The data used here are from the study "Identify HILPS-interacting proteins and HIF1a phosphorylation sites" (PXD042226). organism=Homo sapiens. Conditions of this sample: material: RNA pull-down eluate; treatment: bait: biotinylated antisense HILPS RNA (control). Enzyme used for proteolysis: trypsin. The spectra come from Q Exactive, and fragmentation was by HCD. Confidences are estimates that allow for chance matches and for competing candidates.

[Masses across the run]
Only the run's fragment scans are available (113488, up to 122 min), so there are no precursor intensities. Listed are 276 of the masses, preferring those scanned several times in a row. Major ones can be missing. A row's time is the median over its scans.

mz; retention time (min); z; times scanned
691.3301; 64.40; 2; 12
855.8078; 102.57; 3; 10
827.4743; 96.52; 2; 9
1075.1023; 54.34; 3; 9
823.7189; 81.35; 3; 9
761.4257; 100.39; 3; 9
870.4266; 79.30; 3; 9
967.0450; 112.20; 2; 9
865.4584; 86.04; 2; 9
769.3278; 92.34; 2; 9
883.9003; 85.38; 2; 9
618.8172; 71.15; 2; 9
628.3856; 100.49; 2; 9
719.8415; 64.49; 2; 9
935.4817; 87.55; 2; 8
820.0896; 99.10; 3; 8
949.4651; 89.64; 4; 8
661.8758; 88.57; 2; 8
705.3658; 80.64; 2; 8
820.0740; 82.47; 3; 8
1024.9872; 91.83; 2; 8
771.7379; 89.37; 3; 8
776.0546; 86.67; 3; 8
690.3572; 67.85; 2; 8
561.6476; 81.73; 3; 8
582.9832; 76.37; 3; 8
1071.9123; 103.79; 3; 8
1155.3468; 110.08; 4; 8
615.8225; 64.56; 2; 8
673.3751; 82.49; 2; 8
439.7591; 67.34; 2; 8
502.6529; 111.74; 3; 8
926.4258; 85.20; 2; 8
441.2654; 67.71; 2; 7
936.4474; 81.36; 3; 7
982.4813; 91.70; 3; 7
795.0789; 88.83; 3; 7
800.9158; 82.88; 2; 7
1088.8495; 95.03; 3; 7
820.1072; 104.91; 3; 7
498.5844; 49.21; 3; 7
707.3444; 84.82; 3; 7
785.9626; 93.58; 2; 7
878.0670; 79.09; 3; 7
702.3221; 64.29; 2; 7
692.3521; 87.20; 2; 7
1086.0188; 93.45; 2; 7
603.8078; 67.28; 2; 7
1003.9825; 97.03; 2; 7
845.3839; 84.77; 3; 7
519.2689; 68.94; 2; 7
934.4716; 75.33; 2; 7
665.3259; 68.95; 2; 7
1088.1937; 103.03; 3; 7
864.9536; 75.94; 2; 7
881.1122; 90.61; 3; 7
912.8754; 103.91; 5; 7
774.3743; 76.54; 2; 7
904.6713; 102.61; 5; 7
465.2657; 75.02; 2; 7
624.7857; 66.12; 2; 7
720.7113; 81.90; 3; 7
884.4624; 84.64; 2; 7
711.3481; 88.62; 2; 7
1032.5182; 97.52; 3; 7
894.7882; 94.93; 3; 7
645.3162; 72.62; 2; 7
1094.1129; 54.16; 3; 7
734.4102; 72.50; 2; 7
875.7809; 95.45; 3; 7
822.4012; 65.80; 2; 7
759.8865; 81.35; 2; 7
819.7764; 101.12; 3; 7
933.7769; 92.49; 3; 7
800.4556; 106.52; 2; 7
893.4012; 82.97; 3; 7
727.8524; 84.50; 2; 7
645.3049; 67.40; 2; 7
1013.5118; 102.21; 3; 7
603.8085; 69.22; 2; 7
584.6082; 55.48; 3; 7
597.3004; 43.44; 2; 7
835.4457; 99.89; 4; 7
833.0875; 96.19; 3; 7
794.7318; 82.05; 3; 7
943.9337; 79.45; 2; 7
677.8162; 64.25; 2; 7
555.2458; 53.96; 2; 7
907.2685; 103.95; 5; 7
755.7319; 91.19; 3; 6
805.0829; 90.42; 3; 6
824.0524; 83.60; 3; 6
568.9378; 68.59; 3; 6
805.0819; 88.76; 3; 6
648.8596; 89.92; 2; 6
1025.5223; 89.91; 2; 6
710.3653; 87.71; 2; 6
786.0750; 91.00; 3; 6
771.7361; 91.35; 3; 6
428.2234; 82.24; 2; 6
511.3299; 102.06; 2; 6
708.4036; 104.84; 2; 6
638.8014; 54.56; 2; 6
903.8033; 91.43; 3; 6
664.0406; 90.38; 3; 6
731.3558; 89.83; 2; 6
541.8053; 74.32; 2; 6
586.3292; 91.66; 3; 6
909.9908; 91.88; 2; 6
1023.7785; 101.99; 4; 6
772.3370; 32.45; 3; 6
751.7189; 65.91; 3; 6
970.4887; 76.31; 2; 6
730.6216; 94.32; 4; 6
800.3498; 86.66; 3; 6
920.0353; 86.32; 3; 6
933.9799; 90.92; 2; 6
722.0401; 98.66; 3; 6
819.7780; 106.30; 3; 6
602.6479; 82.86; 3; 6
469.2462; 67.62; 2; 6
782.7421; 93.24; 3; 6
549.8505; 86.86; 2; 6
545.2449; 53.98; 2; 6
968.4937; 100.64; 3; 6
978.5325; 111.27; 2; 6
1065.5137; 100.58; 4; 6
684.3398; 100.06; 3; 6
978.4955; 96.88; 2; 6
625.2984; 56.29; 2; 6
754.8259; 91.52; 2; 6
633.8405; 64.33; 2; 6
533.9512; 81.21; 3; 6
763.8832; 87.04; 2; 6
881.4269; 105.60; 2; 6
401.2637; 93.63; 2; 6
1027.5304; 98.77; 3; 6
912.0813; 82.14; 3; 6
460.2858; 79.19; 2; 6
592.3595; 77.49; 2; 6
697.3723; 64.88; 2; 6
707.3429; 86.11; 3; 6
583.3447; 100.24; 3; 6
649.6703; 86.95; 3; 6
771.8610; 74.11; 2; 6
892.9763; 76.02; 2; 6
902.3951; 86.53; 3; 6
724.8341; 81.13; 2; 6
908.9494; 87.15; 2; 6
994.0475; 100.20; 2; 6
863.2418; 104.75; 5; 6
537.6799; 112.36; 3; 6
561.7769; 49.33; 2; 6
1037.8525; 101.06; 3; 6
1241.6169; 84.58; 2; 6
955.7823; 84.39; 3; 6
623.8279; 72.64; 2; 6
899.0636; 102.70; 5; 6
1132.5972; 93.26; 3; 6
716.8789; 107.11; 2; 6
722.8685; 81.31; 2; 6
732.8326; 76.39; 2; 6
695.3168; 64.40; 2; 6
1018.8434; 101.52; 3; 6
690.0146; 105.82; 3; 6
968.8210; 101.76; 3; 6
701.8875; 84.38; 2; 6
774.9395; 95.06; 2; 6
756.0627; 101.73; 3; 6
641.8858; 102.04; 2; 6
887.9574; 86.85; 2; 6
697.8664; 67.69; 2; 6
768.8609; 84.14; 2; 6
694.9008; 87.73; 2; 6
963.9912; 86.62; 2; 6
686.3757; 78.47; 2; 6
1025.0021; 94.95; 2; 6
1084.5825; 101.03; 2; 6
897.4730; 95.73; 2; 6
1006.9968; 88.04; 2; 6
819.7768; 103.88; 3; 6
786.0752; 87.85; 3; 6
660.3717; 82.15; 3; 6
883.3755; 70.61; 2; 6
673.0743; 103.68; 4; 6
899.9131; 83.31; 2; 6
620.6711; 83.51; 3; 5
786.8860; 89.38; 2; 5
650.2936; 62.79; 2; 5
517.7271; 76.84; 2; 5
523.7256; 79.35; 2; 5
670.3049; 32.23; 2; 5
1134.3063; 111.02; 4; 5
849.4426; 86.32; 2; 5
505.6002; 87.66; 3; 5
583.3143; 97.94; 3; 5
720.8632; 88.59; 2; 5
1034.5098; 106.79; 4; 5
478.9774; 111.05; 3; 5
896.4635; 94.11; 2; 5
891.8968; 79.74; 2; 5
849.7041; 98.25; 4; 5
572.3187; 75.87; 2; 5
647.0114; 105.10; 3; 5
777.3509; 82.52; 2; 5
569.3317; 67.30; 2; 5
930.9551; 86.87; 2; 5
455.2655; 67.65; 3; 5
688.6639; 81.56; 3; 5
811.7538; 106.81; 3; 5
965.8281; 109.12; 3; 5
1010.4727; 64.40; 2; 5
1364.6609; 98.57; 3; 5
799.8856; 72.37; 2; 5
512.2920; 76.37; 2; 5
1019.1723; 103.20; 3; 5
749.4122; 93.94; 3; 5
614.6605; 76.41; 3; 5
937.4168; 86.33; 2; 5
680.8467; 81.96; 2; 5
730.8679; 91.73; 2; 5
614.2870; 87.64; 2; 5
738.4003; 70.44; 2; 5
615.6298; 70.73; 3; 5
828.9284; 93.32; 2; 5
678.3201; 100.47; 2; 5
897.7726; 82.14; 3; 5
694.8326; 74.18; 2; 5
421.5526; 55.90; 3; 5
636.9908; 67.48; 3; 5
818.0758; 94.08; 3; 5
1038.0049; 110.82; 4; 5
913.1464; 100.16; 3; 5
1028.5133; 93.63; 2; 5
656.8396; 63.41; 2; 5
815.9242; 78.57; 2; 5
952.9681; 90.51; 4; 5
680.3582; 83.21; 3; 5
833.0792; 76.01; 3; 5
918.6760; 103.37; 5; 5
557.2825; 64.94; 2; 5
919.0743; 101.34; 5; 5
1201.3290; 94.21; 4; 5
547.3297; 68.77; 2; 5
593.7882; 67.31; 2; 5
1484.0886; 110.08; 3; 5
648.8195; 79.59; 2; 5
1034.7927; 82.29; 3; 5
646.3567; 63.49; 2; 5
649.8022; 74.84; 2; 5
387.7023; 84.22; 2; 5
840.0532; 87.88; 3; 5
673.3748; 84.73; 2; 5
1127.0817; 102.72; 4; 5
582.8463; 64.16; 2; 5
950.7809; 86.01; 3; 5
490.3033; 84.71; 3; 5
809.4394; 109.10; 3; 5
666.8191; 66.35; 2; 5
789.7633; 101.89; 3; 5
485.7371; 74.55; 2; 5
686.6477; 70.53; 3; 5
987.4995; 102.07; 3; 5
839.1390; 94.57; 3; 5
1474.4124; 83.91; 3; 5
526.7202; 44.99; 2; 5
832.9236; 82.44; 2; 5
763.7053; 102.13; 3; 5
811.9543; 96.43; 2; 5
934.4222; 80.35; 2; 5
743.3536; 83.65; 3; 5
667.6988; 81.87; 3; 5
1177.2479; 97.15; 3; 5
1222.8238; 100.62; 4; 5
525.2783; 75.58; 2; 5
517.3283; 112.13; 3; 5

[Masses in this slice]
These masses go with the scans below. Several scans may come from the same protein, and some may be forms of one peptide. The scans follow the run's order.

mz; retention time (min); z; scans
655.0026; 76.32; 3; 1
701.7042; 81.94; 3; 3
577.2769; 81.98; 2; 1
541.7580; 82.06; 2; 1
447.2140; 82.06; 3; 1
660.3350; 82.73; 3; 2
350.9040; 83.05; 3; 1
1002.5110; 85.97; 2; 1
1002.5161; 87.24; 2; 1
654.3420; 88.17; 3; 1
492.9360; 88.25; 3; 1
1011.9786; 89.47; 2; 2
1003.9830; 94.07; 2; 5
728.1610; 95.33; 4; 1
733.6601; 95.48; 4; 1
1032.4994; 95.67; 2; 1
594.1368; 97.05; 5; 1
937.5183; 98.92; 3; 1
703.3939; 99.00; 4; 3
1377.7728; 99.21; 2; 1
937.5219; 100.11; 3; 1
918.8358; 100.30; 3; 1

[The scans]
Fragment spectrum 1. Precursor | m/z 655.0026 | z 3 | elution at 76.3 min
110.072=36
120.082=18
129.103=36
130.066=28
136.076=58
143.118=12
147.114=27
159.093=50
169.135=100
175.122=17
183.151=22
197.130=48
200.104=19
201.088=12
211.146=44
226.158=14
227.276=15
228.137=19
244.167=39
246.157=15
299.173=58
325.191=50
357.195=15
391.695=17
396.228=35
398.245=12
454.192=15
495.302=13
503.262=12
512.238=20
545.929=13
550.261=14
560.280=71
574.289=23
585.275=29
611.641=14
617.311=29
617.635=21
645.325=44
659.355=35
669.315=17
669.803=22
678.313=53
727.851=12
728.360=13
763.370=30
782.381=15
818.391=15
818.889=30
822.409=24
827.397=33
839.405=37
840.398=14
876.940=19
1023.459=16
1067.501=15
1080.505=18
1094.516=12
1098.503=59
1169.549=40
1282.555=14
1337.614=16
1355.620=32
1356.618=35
Shortlist:
1. IPVQAVWAGW[Oxidation]GHASENPK (0.75)
2. other (0.25)
Matched peaks: y1 (147.114), y2 (244.167), y5 (574.289), y6 (645.325), y7 (782.381), y7 2+ (391.695), y8 (839.405), y10 (1098.503), y11 (1169.549), y11 2+ (585.275), y12 (1355.620), y12 2+ (678.313), y13 2+ (727.851), y14 2+ (763.370), y15 2+ (827.397), y16 2+ (876.940), y17 3+ (617.311), b2 (211.146), y1-H2O (129.103), y2-H2O (226.158), y9-H2O (1023.459), y9-H2O 2+ (512.238), y10-H2O (1080.505), y12-H2O (1337.614), y12-H2O 2+ (669.315), y12-NH3 2+ (669.803), y15-H2O 2+ (818.391), y15-NH3 2+ (818.889), a2 (183.151), internal PV-CO (169.135), internal PV (197.130), internal QA (200.104), internal VQ (228.137), internal VQA (299.173), internal PVQ (325.191), internal AVW (357.195), internal PVQA (396.228), internal VQAV (398.245), Imm-H (110.072), Imm-W (159.093), y12 iso1 (1356.618)

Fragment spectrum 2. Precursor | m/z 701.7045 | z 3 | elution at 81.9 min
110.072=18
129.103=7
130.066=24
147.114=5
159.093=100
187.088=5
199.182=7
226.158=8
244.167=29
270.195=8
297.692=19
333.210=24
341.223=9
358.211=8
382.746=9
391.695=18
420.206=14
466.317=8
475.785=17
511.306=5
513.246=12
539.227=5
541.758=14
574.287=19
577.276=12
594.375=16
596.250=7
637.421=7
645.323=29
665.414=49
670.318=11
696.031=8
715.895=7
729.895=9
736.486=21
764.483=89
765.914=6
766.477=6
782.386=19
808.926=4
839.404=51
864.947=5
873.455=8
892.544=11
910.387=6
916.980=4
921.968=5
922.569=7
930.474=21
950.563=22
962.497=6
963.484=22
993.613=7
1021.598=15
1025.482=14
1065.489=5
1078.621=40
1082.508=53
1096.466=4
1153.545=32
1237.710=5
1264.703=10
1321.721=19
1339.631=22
Shortlist:
1. RIPVQAVWAGWGHASENPK (0.99)
Matched peaks: y1 (147.114), y2 (244.167), y3 (358.211), y5 (574.287), y6 (645.323), y7 (782.386), y7 2+ (391.695), y8 (839.404), y8 2+ (420.206), y9 (1025.482), y9 2+ (513.246), y10 (1082.508), y10 2+ (541.758), y11 (1153.545), y11 2+ (577.276), y12 (1339.631), y12 2+ (670.318), b2 (270.195), b4 (466.317), b5 (594.375), b5 2+ (297.692), b6 (665.414), b6 2+ (333.210), b7 (764.483), b7 2+ (382.746), b8 (950.563), b8 2+ (475.785), b9 (1021.598), b9 2+ (511.306), b10 (1078.621), b11 (1264.703), b12 (1321.721), b13 2+ (729.895), b15 2+ (808.926), b16 2+ (873.455), b17 2+ (930.474), y1-H2O (129.103), y2-H2O (226.158), y10-NH3 (1065.489), b16-NH3 2+ (864.947), b17-NH3 2+ (921.968), a6 (637.421), a7 (736.486), a8 (922.569), parent-NH3 3+ (696.031), Imm-H (110.072), Imm-W (159.093)

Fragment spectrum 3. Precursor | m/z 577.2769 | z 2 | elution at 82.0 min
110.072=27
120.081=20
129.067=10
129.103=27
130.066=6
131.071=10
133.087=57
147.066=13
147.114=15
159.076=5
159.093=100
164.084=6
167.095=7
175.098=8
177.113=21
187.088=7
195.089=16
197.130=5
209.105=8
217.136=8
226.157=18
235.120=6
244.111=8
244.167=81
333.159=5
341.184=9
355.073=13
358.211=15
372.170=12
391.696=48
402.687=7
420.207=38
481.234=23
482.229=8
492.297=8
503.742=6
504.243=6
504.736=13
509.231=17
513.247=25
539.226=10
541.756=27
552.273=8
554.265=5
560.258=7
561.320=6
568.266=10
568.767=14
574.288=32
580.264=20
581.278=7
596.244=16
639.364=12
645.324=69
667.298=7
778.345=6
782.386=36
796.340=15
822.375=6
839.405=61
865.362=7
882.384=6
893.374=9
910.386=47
Relative to scan 2, the neutral mass is about 949.55 Da lighter. Shared peaks include that scan's y5, y6, y7, y7 2+, y8, y8 2+, y9 2+ and y10 2+. Shifted by that mass: scan 2's b10 to 129.067 (b2 here), b12 to 372.170 (b4 here).
Shortlist:
1. AGWGHASENPK (0.99)
Matched peaks: y1 (147.114), y2 (244.167), y3 (358.211), y5 (574.288), y6 (645.324), y7 (782.386), y7 2+ (391.696), y8 (839.405), y8 2+ (420.207), y9 2+ (513.247), y10 2+ (541.756), b2 (129.067), b4 (372.170), b5 (509.231), b6 (580.264), b7 (667.298), b8 (796.340), b9 (910.386), y1-H2O (129.103), y2-H2O (226.157), y3-NH3 (341.184), y8-NH3 (822.375), y9-H2O 2+ (504.243), y9-NH3 2+ (504.736), a5 (481.234), a6 (552.273), parent-H2O 2+ (568.266), parent-NH3 2+ (568.767), internal AS (159.076), internal GH-CO (167.095), internal GH (195.089), internal HA (209.105), internal GW (244.111), Imm-H (110.072), Imm-W (159.093)

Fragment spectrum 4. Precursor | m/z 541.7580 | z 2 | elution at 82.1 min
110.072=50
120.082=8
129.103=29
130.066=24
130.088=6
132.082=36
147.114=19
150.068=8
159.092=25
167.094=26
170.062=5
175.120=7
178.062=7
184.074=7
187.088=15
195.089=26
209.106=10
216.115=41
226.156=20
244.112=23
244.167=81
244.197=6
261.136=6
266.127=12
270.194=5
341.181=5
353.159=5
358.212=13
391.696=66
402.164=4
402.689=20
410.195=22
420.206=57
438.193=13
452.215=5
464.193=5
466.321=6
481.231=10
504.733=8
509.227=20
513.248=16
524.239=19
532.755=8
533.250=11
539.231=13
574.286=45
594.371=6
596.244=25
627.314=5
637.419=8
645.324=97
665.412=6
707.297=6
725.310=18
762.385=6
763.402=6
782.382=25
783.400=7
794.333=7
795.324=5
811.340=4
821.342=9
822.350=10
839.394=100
Compared with scan 3, the neutral mass is about 71.04 Da lighter. Recurring here: scan 3's y3, y5, y6, y7, y7 2+, y8, y8 2+ and y9 2+. Shifted by that mass: that scan's b5 to 438.193 (b4 here), b6 to 509.227 (b5 here), b8 to 725.310 (b7 here).
Shortlist:
1. GWGHASENPK (0.99)
Matched peaks: y1 (147.114), y2 (244.167), y3 (358.212), y5 (574.286), y6 (645.324), y7 (782.382), y7 2+ (391.696), y8 (839.394), y8 2+ (420.206), y9 2+ (513.248), b2 (244.112), b4 (438.193), b5 (509.227), b7 (725.310), y1-H2O (129.103), y1-NH3 (130.088), y2-H2O (226.156), y3-NH3 (341.181), y6-H2O (627.314), y9-NH3 2+ (504.733), b7-H2O (707.297), b8-H2O (821.342), a2 (216.115), a4 (410.195), a5 (481.231), parent-H2O 2+ (532.755), parent-NH3 2+ (533.250), internal GH-CO (167.094), internal GH (195.089), internal HA (209.106), internal GHA (266.127), internal GHAS (353.159), internal ASEN (402.164), Imm-H (110.072), Imm-W (159.092), b8-H2O iso1 (822.350)

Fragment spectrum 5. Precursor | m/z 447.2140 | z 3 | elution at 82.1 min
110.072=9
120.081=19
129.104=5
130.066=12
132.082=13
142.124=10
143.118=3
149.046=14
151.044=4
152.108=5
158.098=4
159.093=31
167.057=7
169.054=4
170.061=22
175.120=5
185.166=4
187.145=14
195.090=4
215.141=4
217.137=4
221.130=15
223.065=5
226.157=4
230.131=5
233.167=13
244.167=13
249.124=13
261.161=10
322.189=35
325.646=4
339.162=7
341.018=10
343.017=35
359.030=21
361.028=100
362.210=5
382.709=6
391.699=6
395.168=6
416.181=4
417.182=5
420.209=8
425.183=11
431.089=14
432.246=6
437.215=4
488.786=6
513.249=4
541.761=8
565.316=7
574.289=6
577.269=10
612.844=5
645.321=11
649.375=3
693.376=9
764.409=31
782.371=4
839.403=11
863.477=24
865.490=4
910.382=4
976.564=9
Relative to scan 3, the neutral mass is about 186.08 Da heavier. Recurring here: scan 3's y5, y6, y7, y7 2+, y8, y8 2+, y9 2+ and y10 2+.
Shortlist:
1. WAGWGHASENPK (0.99)
Matched peaks: y2 (244.167), y5 (574.289), y6 (645.321), y7 (782.371), y7 2+ (391.699), y8 (839.403), y8 2+ (420.209), y9 2+ (513.249), y10 2+ (541.761), y11 2+ (577.269), y1-H2O (129.104), y2-H2O (226.157), a2 (230.131), Imm-H (110.072), Imm-W (159.093)

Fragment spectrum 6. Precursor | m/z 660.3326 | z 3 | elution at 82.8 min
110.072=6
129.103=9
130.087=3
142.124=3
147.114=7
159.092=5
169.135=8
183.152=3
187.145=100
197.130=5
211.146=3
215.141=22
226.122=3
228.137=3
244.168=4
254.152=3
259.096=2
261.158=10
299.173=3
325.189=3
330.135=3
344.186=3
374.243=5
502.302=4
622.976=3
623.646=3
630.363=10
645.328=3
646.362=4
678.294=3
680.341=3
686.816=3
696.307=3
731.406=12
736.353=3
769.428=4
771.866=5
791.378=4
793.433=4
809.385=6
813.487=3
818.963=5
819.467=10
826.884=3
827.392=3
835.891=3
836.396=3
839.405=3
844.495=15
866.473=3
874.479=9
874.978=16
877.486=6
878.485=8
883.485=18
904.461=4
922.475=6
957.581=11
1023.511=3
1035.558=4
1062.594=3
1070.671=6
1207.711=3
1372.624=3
Shortlist:
1. IPVQAVWAGW[Dioxidation]GHASENPK (0.20)
2. IPVQAVW[Dioxidation]AGWGHASENPK (0.20)
3. other (0.60)
Matched peaks, assuming the first: y1 (147.114), y2 (244.168), y6 (645.328), y8 (839.405), b2 (211.146), y1-H2O (129.103), y1-NH3 (130.087), y15-NH3 2+ (826.884), a2 (183.152), Imm-H (110.072), Imm-W (159.092), y15-NH3 2+ iso1 (827.392)

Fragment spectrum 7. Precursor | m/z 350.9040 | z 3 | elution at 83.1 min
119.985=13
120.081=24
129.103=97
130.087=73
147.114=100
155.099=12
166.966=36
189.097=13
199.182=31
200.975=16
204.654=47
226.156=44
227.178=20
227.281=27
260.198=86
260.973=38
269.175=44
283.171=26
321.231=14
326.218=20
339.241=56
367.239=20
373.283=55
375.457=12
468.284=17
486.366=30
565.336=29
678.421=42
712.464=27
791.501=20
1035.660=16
Shortlist:
1. PKLPELLLK (0.99)
Matched peaks: y1 (147.114), y2 (260.198), y3 (373.283), y4 (486.366), y6 (712.464), b2 (226.156), b3 (339.241), b5 (565.336), b5 2+ (283.171), b6 (678.421), b7 (791.501), y1-H2O (129.103), y1-NH3 (130.087), b3-H2O (321.231), internal LL-CO (199.182), internal LL (227.178), internal KLPE (468.284)

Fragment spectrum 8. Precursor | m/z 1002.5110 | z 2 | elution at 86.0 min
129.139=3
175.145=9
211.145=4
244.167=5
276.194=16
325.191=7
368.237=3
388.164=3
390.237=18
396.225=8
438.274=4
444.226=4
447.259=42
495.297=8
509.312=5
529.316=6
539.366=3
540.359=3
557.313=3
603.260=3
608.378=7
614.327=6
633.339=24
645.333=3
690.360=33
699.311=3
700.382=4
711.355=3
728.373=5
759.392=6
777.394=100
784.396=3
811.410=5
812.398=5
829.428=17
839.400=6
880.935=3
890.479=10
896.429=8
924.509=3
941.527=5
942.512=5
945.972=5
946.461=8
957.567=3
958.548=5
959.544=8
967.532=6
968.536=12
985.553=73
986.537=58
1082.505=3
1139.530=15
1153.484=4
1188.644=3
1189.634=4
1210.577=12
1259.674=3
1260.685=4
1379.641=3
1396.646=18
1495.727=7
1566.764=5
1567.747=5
Against scan 2, this peptide measures about 99.08 Da lighter. Recurring here: scan 2's y2. Moved by the same mass, divided by the ion's charge: that scan's b15 2+ to 759.392 (b14 2+ here), b17 2+ to 880.935 (b16 2+ here).
Shortlist:
1. IPVQAVWAGWGH[Carbamidomethyl]ASENPK (0.70)
2. other (0.30)
Matched peaks: y2 (244.167), y7 (839.400), y8 (896.429), y9 (1082.505), y10 (1139.530), y11 (1210.577), y12 (1396.646), y13 (1495.727), y14 (1566.764), y17 2+ (945.972), b2 (211.145), b4 (438.274), b5 (509.312), b6 (608.378), b14 2+ (759.392), b16 2+ (880.935)

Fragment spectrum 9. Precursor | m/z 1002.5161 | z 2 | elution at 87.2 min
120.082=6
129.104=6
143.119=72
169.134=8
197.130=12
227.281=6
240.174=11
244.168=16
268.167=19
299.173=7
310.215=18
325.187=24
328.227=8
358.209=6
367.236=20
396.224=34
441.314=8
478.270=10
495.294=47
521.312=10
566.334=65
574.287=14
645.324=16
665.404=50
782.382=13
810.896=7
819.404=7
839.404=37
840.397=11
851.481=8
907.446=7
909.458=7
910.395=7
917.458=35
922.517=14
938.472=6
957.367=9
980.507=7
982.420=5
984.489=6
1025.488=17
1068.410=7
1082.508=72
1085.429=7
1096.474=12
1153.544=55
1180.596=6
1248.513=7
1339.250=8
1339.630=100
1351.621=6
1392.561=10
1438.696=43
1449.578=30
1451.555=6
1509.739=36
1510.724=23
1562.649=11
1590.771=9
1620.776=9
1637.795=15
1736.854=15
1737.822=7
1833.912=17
Relative to scan 2, this peptide measures about 99.07 Da lighter. Shared peaks include scan 2's y5, y6, y7, y8, y9, y10, y11 and y12. Moved by the same mass: scan 2's b4 to 367.236 (b3 here), b5 to 495.294 (b4 here), b6 to 566.334 (b5 here), b7 to 665.404 (b6 here), b8 to 851.481 (b7 here).
Shortlist:
1. [Carbamidomethyl]-IPVQAVWAGWGHASENPK (0.85)
2. other (0.15)
Matched peaks: y2 (244.168), y3 (358.209), y5 (574.287), y6 (645.324), y7 (782.382), y8 (839.404), y9 (1025.488), y10 (1082.508), y11 (1153.544), y12 (1339.630), y13 (1438.696), y14 (1509.739), y15 (1637.795), y15 2+ (819.404), y16 (1736.854), y17 (1833.912), y17 2+ (917.458), b2 (268.167), b3 (367.236), b4 (495.294), b5 (566.334), b6 (665.404), b7 (851.481), b8 (922.517), y1-H2O (129.104), y15-NH3 (1620.776), y15-NH3 2+ (810.896), b4-NH3 (478.270), a1 (143.119), a2 (240.174), internal PV-CO (169.134), internal PV (197.130), internal VQA (299.173), internal PVQ (325.187), internal PVQA (396.224)

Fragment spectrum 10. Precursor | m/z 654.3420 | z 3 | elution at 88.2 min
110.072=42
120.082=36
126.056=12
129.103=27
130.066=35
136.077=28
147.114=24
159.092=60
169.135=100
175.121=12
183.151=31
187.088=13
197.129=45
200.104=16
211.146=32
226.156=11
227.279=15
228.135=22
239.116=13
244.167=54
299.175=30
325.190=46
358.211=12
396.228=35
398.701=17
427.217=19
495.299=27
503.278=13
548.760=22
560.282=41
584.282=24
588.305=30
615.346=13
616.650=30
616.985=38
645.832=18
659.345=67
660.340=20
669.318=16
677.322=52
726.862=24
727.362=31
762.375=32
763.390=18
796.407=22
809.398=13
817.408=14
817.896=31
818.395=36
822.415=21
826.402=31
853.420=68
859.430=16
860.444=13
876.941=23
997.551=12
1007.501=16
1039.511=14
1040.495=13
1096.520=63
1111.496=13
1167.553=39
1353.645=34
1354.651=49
Relative to scan 9, the neutral mass is about 43.01 Da lighter. Recurring here: scan 9's y2 and y3. Moved by the same mass: scan 9's y8 to 796.407 (y7 here), y10 to 1039.511 (y9 here).
Shortlist:
1. IPVQAVWAGWGHASE[Methyl]NPK (0.85)
2. other (0.15)
Matched peaks: y1 (147.114), y2 (244.167), y3 (358.211), y5 (588.305), y6 (659.345), y7 (796.407), y7 2+ (398.701), y8 (853.420), y8 2+ (427.217), y9 (1039.511), y10 (1096.520), y10 2+ (548.760), y11 (1167.553), y11 2+ (584.282), y12 (1353.645), y12 2+ (677.322), y13 2+ (726.862), y14 2+ (762.375), y15 2+ (826.402), y17 3+ (616.650), b2 (211.146), b16 2+ (859.430), y1-H2O (129.103), y2-H2O (226.156), y15-H2O 2+ (817.408), y15-NH3 2+ (817.896), a2 (183.151), internal PV-CO (169.135), internal PV (197.129), internal QA (200.104), internal VQ (228.135), internal VQA (299.175), internal PVQ (325.190), internal PVQA (396.228), Imm-H (110.072), Imm-W (159.092), y17 3+ iso1 (616.985), y13 2+ iso1 (727.362), y15-NH3 2+ iso1 (818.395), y12 iso1 (1354.651)

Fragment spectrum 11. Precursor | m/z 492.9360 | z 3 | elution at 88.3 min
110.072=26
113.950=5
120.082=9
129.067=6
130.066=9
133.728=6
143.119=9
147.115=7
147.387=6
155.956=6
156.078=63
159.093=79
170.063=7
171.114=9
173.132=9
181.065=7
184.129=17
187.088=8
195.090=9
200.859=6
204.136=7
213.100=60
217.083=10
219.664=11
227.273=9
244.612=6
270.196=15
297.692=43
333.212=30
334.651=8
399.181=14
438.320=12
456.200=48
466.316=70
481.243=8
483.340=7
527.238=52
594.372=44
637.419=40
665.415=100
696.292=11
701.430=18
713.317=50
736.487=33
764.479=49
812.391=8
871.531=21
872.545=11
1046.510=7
Compared with scan 2, the neutral mass is about 626.31 Da lighter. Recurring here: that scan's b2, b4, b5, b5 2+, b6, b6 2+ and b7. Shifted by that mass: scan 2's y7 to 156.078 (y1 here), y8 to 213.100 (y2 here), y9 to 399.181 (y3 here), y10 to 456.200 (y4 here), y11 to 527.238 (y5 here).
Shortlist:
1. RIPVQAVWAGWGH (0.99)
Matched peaks: y1 (156.078), y2 (213.100), y3 (399.181), y4 (456.200), y5 (527.238), y6 (713.317), y7 (812.391), b2 (270.196), b3 2+ (184.129), b4 (466.316), b5 (594.372), b5 2+ (297.692), b6 (665.415), b6 2+ (333.212), b7 (764.479), y2-H2O (195.090), a4 (438.320), a6 (637.419), a7 (736.487), internal AG (129.067), internal AV-CO (143.119), internal AV (171.114), Imm-H (110.072), Imm-W (159.093)

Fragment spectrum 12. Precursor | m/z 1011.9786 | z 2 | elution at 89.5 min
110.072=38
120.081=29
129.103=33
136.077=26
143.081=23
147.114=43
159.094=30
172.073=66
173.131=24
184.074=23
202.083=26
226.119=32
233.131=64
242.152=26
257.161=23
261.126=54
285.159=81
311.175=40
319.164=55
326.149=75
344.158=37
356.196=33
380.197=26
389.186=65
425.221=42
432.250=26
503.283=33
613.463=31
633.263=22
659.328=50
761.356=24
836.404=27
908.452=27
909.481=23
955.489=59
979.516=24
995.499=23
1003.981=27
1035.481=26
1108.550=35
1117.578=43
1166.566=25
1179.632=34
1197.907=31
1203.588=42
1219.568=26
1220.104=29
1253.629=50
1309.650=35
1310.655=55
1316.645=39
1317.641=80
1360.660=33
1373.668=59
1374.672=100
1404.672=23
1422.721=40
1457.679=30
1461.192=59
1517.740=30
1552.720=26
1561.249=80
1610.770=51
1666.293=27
Shortlist:
1. NGIAFM[Oxidation]GPPSQAM[Oxidation]WALGDK (0.99)
Matched peaks: y1 (147.114), y3 (319.164), y4 (432.250), y5 (503.283), y7 (836.404), y12 (1316.645), y13 (1373.668), b2 (172.073), b3 (285.159), b4 (356.196), y1-H2O (129.103), a3 (257.161), internal GIA (242.152), Imm-F (120.081), Imm-W (159.094)

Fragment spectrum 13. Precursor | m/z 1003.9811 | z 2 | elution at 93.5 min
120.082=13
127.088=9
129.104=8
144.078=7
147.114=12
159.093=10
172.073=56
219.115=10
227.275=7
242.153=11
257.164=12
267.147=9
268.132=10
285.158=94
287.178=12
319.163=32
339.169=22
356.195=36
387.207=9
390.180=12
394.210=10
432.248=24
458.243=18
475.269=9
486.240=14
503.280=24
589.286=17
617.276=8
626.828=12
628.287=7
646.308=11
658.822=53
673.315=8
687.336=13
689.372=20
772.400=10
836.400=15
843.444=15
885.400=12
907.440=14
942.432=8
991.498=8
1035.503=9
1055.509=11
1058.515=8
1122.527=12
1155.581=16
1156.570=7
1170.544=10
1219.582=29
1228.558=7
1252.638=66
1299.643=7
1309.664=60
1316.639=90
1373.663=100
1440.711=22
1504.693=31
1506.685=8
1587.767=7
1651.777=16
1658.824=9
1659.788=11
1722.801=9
Relative to scan 12, the neutral mass is about 16.00 Da lighter. Recurring here: that scan's b4, y1, y3, y4, y5, y7, y12 and y13.
Shortlist:
1. NGIAFMGPPSQAM[Oxidation]WALGDK (0.99)
Matched peaks: y1 (147.114), y3 (319.163), y4 (432.248), y5 (503.280), y6 (689.372), y7 (836.400), y8 (907.440), y9 (1035.503), y10 (1122.527), y11 (1219.582), y12 (1316.639), y12 2+ (658.822), y13 (1373.663), y13 2+ (687.336), y15 (1651.777), y16 (1722.801), b2 (172.073), b3 (285.158), b4 (356.195), b14 (1504.693), y1-H2O (129.104), y7-CH4SO (772.400), y8-CH4SO (843.444), y11-CH4SO (1155.581), y12-CH4SO (1252.638), y12-CH4SO 2+ (626.828), y13-CH4SO (1309.664), y14-CH4SO (1440.711), y15-CH4SO (1587.767), b3-H2O (267.147), b3-NH3 (268.132), b4-NH3 (339.169), b5-NH3 (486.240), b6-NH3 (617.276), b7-H2O (673.315), a2 (144.078), a3 (257.164), internal AF (219.115), internal GIA (242.153), Imm-F (120.082), Imm-W (159.093)

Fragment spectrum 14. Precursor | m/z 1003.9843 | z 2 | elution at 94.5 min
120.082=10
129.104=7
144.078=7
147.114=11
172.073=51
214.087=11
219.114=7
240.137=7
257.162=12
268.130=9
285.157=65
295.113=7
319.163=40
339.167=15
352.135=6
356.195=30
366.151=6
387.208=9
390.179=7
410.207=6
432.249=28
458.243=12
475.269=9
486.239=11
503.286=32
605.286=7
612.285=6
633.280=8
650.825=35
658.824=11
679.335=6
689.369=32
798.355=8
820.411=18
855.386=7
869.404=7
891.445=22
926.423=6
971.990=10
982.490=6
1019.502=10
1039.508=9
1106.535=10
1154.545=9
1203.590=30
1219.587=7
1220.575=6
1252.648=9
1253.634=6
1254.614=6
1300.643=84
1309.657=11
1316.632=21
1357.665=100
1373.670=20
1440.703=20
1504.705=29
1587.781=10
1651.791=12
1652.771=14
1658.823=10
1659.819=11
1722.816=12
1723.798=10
Same precursor as scan 13. A modification may sit on another residue here, which would move the fragments between the two sites. Shared peaks include that scan's b3, b4, y1, y3, y4, y5, y6 and y16.
Shortlist:
1. NGIAFM[Oxidation]GPPSQAMWALGDK (0.99)
Matched peaks: y1 (147.114), y3 (319.163), y4 (432.249), y5 (503.286), y6 (689.369), y7 (820.411), y8 (891.445), y9 (1019.502), y10 (1106.535), y11 (1203.590), y12 (1300.643), y12 2+ (650.825), y13 (1357.665), y13 2+ (679.335), y14 (1504.705), y16 (1722.816), b2 (172.073), b3 (285.157), b4 (356.195), y1-H2O (129.104), y14-CH4SO (1440.703), y15-CH4SO (1587.781), b3-NH3 (268.130), b4-NH3 (339.167), b5-NH3 (486.239), b6-NH3 (633.280), a2 (144.078), a3 (257.162), parent-CH4SO 2+ (971.990), internal AF (219.114), internal FM[Oxidation] (295.113), internal FM[Oxidation]G (352.135), internal AFM[Oxidation] (366.151), internal PPSQ (410.207), internal PPSQAM (612.285), Imm-F (120.082)

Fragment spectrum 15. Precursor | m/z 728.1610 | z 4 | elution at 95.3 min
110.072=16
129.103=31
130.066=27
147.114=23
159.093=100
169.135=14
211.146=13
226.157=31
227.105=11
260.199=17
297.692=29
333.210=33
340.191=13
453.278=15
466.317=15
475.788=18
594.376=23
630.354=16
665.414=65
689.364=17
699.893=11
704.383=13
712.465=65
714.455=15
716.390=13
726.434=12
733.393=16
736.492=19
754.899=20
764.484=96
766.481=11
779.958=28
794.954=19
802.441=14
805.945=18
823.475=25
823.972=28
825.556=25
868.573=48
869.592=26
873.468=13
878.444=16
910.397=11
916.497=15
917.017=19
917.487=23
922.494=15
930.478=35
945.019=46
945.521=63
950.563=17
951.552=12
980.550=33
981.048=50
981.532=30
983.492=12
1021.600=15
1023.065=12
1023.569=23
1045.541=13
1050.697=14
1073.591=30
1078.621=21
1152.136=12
Compared with scan 2, the neutral mass is about 806.52 Da heavier. Recurring here: that scan's b6 2+, b7, b8, b8 2+, b9, b10, b17 2+ and y1. Shifted by that mass, divided by the ion's charge: that scan's y2 to 1050.697 (y9 here), y7 2+ to 794.954 (y14 2+ here), y8 2+ to 823.475 (y15 2+ here), y10 2+ to 945.019 (y17 2+ here), y11 2+ to 980.550 (y18 2+ here).
Shortlist:
1. RIPVQAVWAGWGHASENPKLPELLLK (0.99)
Matched peaks: y1 (147.114), y2 (260.199), y6 (712.465), y7 (825.556), y9 (1050.697), y13 2+ (726.434), y14 2+ (794.954), y15 2+ (823.475), y17 2+ (945.019), y17 3+ (630.354), y18 2+ (980.550), y19 2+ (1073.591), b4 (466.317), b5 (594.376), b5 2+ (297.692), b6 (665.414), b6 2+ (333.210), b7 (764.484), b8 (950.563), b8 2+ (475.788), b9 (1021.600), b10 (1078.621), b17 2+ (930.478), b20 3+ (733.393), y1-H2O (129.103), a7 (736.492), internal IP (211.146), internal PK (226.157), internal PE (227.105), internal LPE (340.191), Imm-H (110.072), Imm-W (159.093), y15 2+ iso1 (823.972), y17 2+ iso1 (945.521), y18 2+ iso1 (981.048)

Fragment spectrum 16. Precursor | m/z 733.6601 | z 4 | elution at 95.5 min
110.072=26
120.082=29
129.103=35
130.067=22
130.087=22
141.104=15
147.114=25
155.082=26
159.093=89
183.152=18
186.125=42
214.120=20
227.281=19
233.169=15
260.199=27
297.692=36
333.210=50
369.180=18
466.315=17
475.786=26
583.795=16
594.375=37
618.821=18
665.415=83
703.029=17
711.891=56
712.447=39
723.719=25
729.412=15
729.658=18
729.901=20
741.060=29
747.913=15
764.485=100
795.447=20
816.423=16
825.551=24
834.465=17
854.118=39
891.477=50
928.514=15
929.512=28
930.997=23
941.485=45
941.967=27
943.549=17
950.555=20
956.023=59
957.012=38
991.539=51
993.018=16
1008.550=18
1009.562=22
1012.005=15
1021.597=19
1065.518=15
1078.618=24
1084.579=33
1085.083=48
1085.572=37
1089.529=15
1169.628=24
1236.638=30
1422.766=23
Against scan 15, this peptide measures about 22.00 Da heavier. Recurring here: scan 15's b7, b8, b8 2+, b9, b10, y1, y2 and y7. Shifted by that mass, divided by the ion's charge: scan 15's y15 2+ to 834.465, y17 2+ to 956.023, y18 2+ to 991.539, y19 2+ to 1084.579.
Shortlist:
1. RIPVQAVWAGWGHASENPKLPELLLK and a sodium ion in place of a proton (+21.982 Da), position not fixed by the fragments (0.90)
Matched peaks: y1 (147.114), y2 (260.199), y7 (825.551), y15 2+ (834.465), y17 2+ (956.023), y18 2+ (991.539), y19 2+ (1084.579), y21 2+ (1169.628), b4 (466.315), b5 (594.375), b5 2+ (297.692), b6 (665.415), b6 2+ (333.210), b7 (764.485), b8 (950.555), b8 2+ (475.786), b9 (1021.597), b10 (1078.618), b13 2+ (729.901), b19 3+ (703.029), b24 3+ (891.477), y1-H2O (129.103), y1-NH3 (130.087), parent-NH3 4+ (729.412), Imm-H (110.072), Imm-W (159.093), parent-NH3 4+ iso1 (729.658), y19 2+ iso1 (1085.083)

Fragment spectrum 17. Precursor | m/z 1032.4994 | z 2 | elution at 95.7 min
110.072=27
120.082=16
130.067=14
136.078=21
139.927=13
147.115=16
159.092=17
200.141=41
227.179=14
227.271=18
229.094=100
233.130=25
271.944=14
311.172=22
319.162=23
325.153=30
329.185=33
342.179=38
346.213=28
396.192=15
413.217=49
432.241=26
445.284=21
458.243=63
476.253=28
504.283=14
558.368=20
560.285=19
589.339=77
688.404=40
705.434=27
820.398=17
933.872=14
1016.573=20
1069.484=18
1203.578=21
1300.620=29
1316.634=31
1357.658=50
Against scan 12, the neutral mass is about 41.04 Da heavier. Recurring here: scan 12's y1, y3 and y4. Moved by the same mass: that scan's y12 to 1357.658 (y13 here).
Shortlist:
1. [Carbamidomethyl]-NGIAFM[Oxidation]GPPSQAMWALGDK (0.70)
2. other (0.30)
Matched peaks: y1 (147.115), y3 (319.162), y4 (432.241), y7 (820.398), y11 (1203.578), y12 (1300.620), y13 (1357.658), b2 (229.094), b3 (342.179), b4 (413.217), b5 (560.285), b3-NH3 (325.153), b4-NH3 (396.192), Imm-F (120.082), Imm-W (159.092)

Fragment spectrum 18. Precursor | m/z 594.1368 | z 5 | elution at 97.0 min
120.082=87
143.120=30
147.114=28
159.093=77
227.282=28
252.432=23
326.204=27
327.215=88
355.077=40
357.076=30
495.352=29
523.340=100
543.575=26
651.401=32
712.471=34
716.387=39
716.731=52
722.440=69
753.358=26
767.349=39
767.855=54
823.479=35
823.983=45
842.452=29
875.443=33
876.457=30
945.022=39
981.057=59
Shortlist:
1. [Carbamidomethyl]-RIPVQAVWAGWGHASENPKLPELLLK (0.35)
2. other (0.65)
Matched peaks: y1 (147.114), y6 (712.471), y15 2+ (823.479), y17 2+ (945.022), b2 (327.215), b4 (523.340), b5 (651.401), b5 2+ (326.204), b6 (722.440), Imm-W (159.093), y15 2+ iso1 (823.983)

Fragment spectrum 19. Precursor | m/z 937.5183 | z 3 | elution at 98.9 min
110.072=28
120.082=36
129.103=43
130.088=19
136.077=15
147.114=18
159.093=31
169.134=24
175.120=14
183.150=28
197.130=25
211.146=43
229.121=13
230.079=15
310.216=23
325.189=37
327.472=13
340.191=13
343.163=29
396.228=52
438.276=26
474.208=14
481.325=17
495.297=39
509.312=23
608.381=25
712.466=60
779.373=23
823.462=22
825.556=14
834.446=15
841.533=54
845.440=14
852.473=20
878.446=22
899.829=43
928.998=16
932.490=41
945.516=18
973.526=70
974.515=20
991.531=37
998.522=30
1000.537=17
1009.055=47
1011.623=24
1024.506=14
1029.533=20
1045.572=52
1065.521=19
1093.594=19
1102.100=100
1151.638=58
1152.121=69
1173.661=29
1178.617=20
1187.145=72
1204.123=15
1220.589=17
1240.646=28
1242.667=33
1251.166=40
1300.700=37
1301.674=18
Shortlist:
1. IPVQAVWAGWGH[Carbamidomethyl]ASENPKLPELLLK (0.15)
2. IPVQAVWAGWGHASE[Carbamidomethyl]NPKLPELLLK (0.10)
3. IPVQAVWAGWGHASENPK[Carbamidomethyl]LPELLLK (0.10)
4. other (0.65)
Matched peaks, assuming the first: y1 (147.114), y6 (712.466), y7 (825.556), y14 2+ (823.462), y17 2+ (973.526), y18 2+ (1009.055), y19 2+ (1102.100), y20 2+ (1151.638), y21 2+ (1187.145), y22 2+ (1251.166), y23 2+ (1300.700), y24 3+ (899.829), b2 (211.146), b3 (310.216), b4 (438.276), b5 (509.312), b6 (608.381), y1-H2O (129.103), y1-NH3 (130.088), y18-NH3 2+ (1000.537), y19-NH3 2+ (1093.594), y21-NH3 2+ (1178.617), y22-NH3 2+ (1242.667), a2 (183.150), internal PV-CO (169.134), internal PV (197.130), internal PVQ (325.189), internal LPE (340.191), internal PVQA (396.228), internal PVQAV (495.297), Imm-H (110.072), Imm-W (159.093)

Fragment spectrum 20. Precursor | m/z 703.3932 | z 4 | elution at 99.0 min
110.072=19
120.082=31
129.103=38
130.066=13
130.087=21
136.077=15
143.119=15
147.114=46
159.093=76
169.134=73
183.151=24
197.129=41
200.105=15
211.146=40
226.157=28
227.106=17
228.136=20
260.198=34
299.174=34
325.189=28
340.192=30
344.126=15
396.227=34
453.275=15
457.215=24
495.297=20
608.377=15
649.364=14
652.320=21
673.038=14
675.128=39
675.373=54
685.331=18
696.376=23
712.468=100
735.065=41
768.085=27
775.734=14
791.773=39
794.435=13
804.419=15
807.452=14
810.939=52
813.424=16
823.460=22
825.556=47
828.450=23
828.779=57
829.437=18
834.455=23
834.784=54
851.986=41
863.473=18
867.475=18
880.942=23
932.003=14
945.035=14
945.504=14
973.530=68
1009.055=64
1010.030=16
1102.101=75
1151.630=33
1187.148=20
Shortlist:
1. IPVQAVWAGWGH[Carbamidomethyl]ASENPKLPELLLK (0.35)
2. IPVQAVWAGWGHASE[Carbamidomethyl]NPKLPELLLK (0.25)
3. IPVQAVWAGWGHASENPK[Carbamidomethyl]LPELLLK (0.15)
4. other (0.25)
Matched peaks, assuming the first: y1 (147.114), y2 (260.198), y6 (712.468), y7 (825.556), y14 2+ (823.460), y15 2+ (851.986), y16 2+ (945.035), y17 2+ (973.530), y17 3+ (649.364), y18 2+ (1009.055), y18 3+ (673.038), y19 2+ (1102.101), y19 3+ (735.065), y20 2+ (1151.630), y20 3+ (768.085), y21 2+ (1187.148), y21 3+ (791.773), y22 3+ (834.455), y23 3+ (867.475), y24 4+ (675.128), b2 (211.146), b6 (608.377), b16 2+ (880.942), b21 3+ (775.734), b22 3+ (813.424), y1-H2O (129.103), y1-NH3 (130.087), a2 (183.151), internal PV-CO (169.134), internal PV (197.129), internal QA (200.105), internal PK (226.157), internal PE (227.106), internal VQ (228.136), internal VQA (299.174), internal PVQ (325.189), internal LPE (340.192), internal PVQA (396.227), internal LPEL (453.275), internal PVQAV (495.297), Imm-H (110.072), Imm-W (159.093), y24 4+ iso1 (675.373), y22 3+ iso1 (834.784)

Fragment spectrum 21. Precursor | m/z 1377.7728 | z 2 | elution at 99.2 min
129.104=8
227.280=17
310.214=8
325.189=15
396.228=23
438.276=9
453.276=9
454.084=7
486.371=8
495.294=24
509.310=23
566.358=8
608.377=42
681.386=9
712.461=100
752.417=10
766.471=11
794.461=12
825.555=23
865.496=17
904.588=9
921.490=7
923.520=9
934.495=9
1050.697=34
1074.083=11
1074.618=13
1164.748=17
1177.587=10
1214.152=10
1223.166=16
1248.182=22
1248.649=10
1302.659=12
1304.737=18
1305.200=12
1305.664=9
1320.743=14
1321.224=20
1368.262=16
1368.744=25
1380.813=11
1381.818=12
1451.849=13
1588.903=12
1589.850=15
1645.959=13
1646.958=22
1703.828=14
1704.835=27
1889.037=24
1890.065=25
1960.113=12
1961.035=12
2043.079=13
Shortlist:
1. IPVQAVWAGWGHASENPKLPELLLK with an M+1 precursor (0.99)
Matched peaks: y4 (486.371), y6 (712.461), y7 (825.555), y9 (1050.697), y10 (1164.748), y12 (1380.813), y13 (1451.849), y14 (1588.903), y15 (1645.959), y17 (1889.037), y24 2+ (1320.743), b3 (310.214), b4 (438.276), b5 (509.310), b6 (608.377), b7 (794.461), b8 (865.496), b12 (1302.659), b16 (1703.828), y1-H2O (129.104), y22-NH3 2+ (1214.152), parent-H2O 2+ (1368.262), parent-NH3 2+ (1368.744), internal PVQ (325.189), internal PVQA (396.228), internal LPEL (453.276), internal PVQAV (495.294), internal PELLL (566.358), y12 iso1 (1381.818), y15 iso1 (1646.958), b16 iso1 (1704.835)

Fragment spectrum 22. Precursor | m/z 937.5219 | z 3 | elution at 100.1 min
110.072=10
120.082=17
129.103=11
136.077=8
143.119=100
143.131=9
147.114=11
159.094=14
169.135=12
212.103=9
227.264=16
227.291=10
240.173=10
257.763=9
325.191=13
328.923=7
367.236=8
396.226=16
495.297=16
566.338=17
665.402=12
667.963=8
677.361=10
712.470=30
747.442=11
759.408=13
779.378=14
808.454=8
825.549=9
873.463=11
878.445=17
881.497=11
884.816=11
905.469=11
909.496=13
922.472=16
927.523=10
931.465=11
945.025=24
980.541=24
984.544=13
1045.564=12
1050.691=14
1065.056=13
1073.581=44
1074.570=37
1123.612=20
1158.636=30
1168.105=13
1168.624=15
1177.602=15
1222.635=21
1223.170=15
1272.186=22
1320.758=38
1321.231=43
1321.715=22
Against scan 15, the neutral mass is about 99.07 Da lighter. Shared peaks include that scan's y1, y6, y7, y9, y17 2+, y18 2+ and y19 2+. Shifted by that mass: that scan's b4 to 367.236 (b3 here), b5 to 495.297 (b4 here), b6 to 566.338 (b5 here), b7 to 665.402 (b6 here).
Shortlist:
1. [Carbamidomethyl]-IPVQAVWAGWGHASENPKLPELLLK (0.60)
2. other (0.40)
Matched peaks: y1 (147.114), y6 (712.470), y7 (825.549), y9 (1050.691), y17 2+ (945.025), y18 2+ (980.541), y19 2+ (1073.581), y21 2+ (1158.636), y23 2+ (1272.186), b3 (367.236), b4 (495.297), b5 (566.338), b6 (665.402), b11 (1222.635), y1-H2O (129.103), y19-NH3 2+ (1065.056), a1 (143.119), a2 (240.173), internal NP (212.103), internal PVQ (325.191), internal PVQA (396.226), Imm-H (110.072), Imm-W (159.094)

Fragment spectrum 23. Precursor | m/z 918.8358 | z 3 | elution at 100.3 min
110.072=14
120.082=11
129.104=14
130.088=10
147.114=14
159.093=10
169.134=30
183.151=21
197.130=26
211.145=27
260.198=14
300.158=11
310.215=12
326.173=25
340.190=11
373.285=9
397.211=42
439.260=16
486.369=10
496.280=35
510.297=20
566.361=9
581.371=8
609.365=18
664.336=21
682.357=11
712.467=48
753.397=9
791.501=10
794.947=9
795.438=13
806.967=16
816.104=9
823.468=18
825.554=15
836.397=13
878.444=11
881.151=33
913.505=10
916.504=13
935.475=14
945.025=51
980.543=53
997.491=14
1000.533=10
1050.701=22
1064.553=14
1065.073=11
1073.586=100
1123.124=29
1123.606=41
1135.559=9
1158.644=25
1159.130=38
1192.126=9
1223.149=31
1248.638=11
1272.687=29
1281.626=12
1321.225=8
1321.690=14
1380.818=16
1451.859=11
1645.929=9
Against scan 15, this peptide measures about 155.13 Da lighter. Shared peaks include that scan's y2, y6, y7, y9, y15 2+, y17 2+, y18 2+ and y19 2+. Moved by the same mass: scan 15's b6 to 510.297 (b5 here), b7 to 609.365 (b6 here), b8 to 795.438 (b7 here).
Shortlist:
1. IPVQ[Deamidated]AVWAGWGHASENPKLPELLLK (0.99)
Matched peaks: y1 (147.114), y2 (260.198), y3 (373.285), y4 (486.369), y6 (712.467), y7 (825.554), y9 (1050.701), y12 (1380.818), y13 (1451.859), y15 (1645.929), y15 2+ (823.468), y16 2+ (916.504), y17 2+ (945.025), y18 2+ (980.543), y19 2+ (1073.586), y20 2+ (1123.124), y21 2+ (1158.644), y22 2+ (1223.149), y23 2+ (1272.687), y24 2+ (1321.225), y24 3+ (881.151), b2 (211.145), b3 (310.215), b4 (439.260), b5 (510.297), b6 (609.365), b7 (795.438), y1-H2O (129.104), y1-NH3 (130.088), y19-NH3 2+ (1065.073), a2 (183.151), a6 (581.371), internal PV-CO (169.134), internal PV (197.130), internal VQ[Deamidated]A (300.158), internal PVQ[Deamidated] (326.173), internal LPE (340.190), internal PVQ[Deamidated]A (397.211), internal PVQ[Deamidated]AV (496.280), internal PELLL (566.361), internal PVQ[Deamidated]AVW (682.357), Imm-H (110.072), Imm-W (159.093)

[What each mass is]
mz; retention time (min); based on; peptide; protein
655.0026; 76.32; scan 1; IPVQAVWAGW[Oxidation]GHASENPK (uncertain); ACACA (or a close relative), if the peptide is right
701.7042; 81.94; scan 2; RIPVQAVWAGWGHASENPK; ACACA (or a close relative)
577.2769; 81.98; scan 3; AGWGHASENPK; ACACA (or a close relative)
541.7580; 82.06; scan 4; GWGHASENPK; ACACA (or a close relative)
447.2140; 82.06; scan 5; WAGWGHASENPK; ACACA (or a close relative)
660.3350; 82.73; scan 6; IPVQAVWAGW[Dioxidation]GHASENPK (only a guess); ACACA (or a close relative), if the peptide is right
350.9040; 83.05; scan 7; PKLPELLLK; ACACA
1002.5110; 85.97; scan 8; IPVQAVWAGWGH[Carbamidomethyl]ASENPK (uncertain); ACACA (or a close relative), if the peptide is right
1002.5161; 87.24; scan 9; [Carbamidomethyl]-IPVQAVWAGWGHASENPK; ACACA (or a close relative)
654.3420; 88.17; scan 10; IPVQAVWAGWGHASE[Methyl]NPK; ACACA (or a close relative)
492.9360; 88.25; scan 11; RIPVQAVWAGWGH; ACACA (or a close relative)
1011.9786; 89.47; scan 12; NGIAFM[Oxidation]GPPSQAM[Oxidation]WALGDK; ACACA
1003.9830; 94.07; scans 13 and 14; NGIAFM[Oxidation]GPPSQAMWALGDK; ACACA
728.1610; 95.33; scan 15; RIPVQAVWAGWGHASENPKLPELLLK; ACACA
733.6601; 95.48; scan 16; RIPVQAVWAGWGHASENPKLPELLLK with a sodium ion in place of a proton (+21.982 Da); the site is not settled; ACACA
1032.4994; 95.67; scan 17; [Carbamidomethyl]-NGIAFM[Oxidation]GPPSQAMWALGDK (uncertain); ACACA, if the peptide is right
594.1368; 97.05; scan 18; [Carbamidomethyl]-RIPVQAVWAGWGHASENPKLPELLLK (only a guess); ACACA, if the peptide is right
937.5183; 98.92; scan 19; IPVQAVWAGWGH[Carbamidomethyl]ASENPKLPELLLK (only a guess); ACACA, if the peptide is right
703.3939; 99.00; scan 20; IPVQAVWAGWGH[Carbamidomethyl]ASENPKLPELLLK (only a guess); ACACA, if the peptide is right
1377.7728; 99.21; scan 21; IPVQAVWAGWGHASENPKLPELLLK with an M+1 precursor; ACACA
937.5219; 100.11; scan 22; [Carbamidomethyl]-IPVQAVWAGWGHASENPKLPELLLK (uncertain); ACACA, if the peptide is right
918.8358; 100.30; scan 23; IPVQ[Deamidated]AVWAGWGHASENPKLPELLLK; ACACA

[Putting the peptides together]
- Scans 2, 3, 4, 5, 7, 9, 10, 11, 12, 13, 14, 15, 16, 21 and 23: 10 peptides of Acetyl-CoA carboxylase 1 (ACACA, Q13085). These scans cover residues 199-243 of its 2346 residues. 6 of the peptides could also come from a close relative. Scans 1, 6, 8, 17, 18, 19, 20 and 22 may belong here too.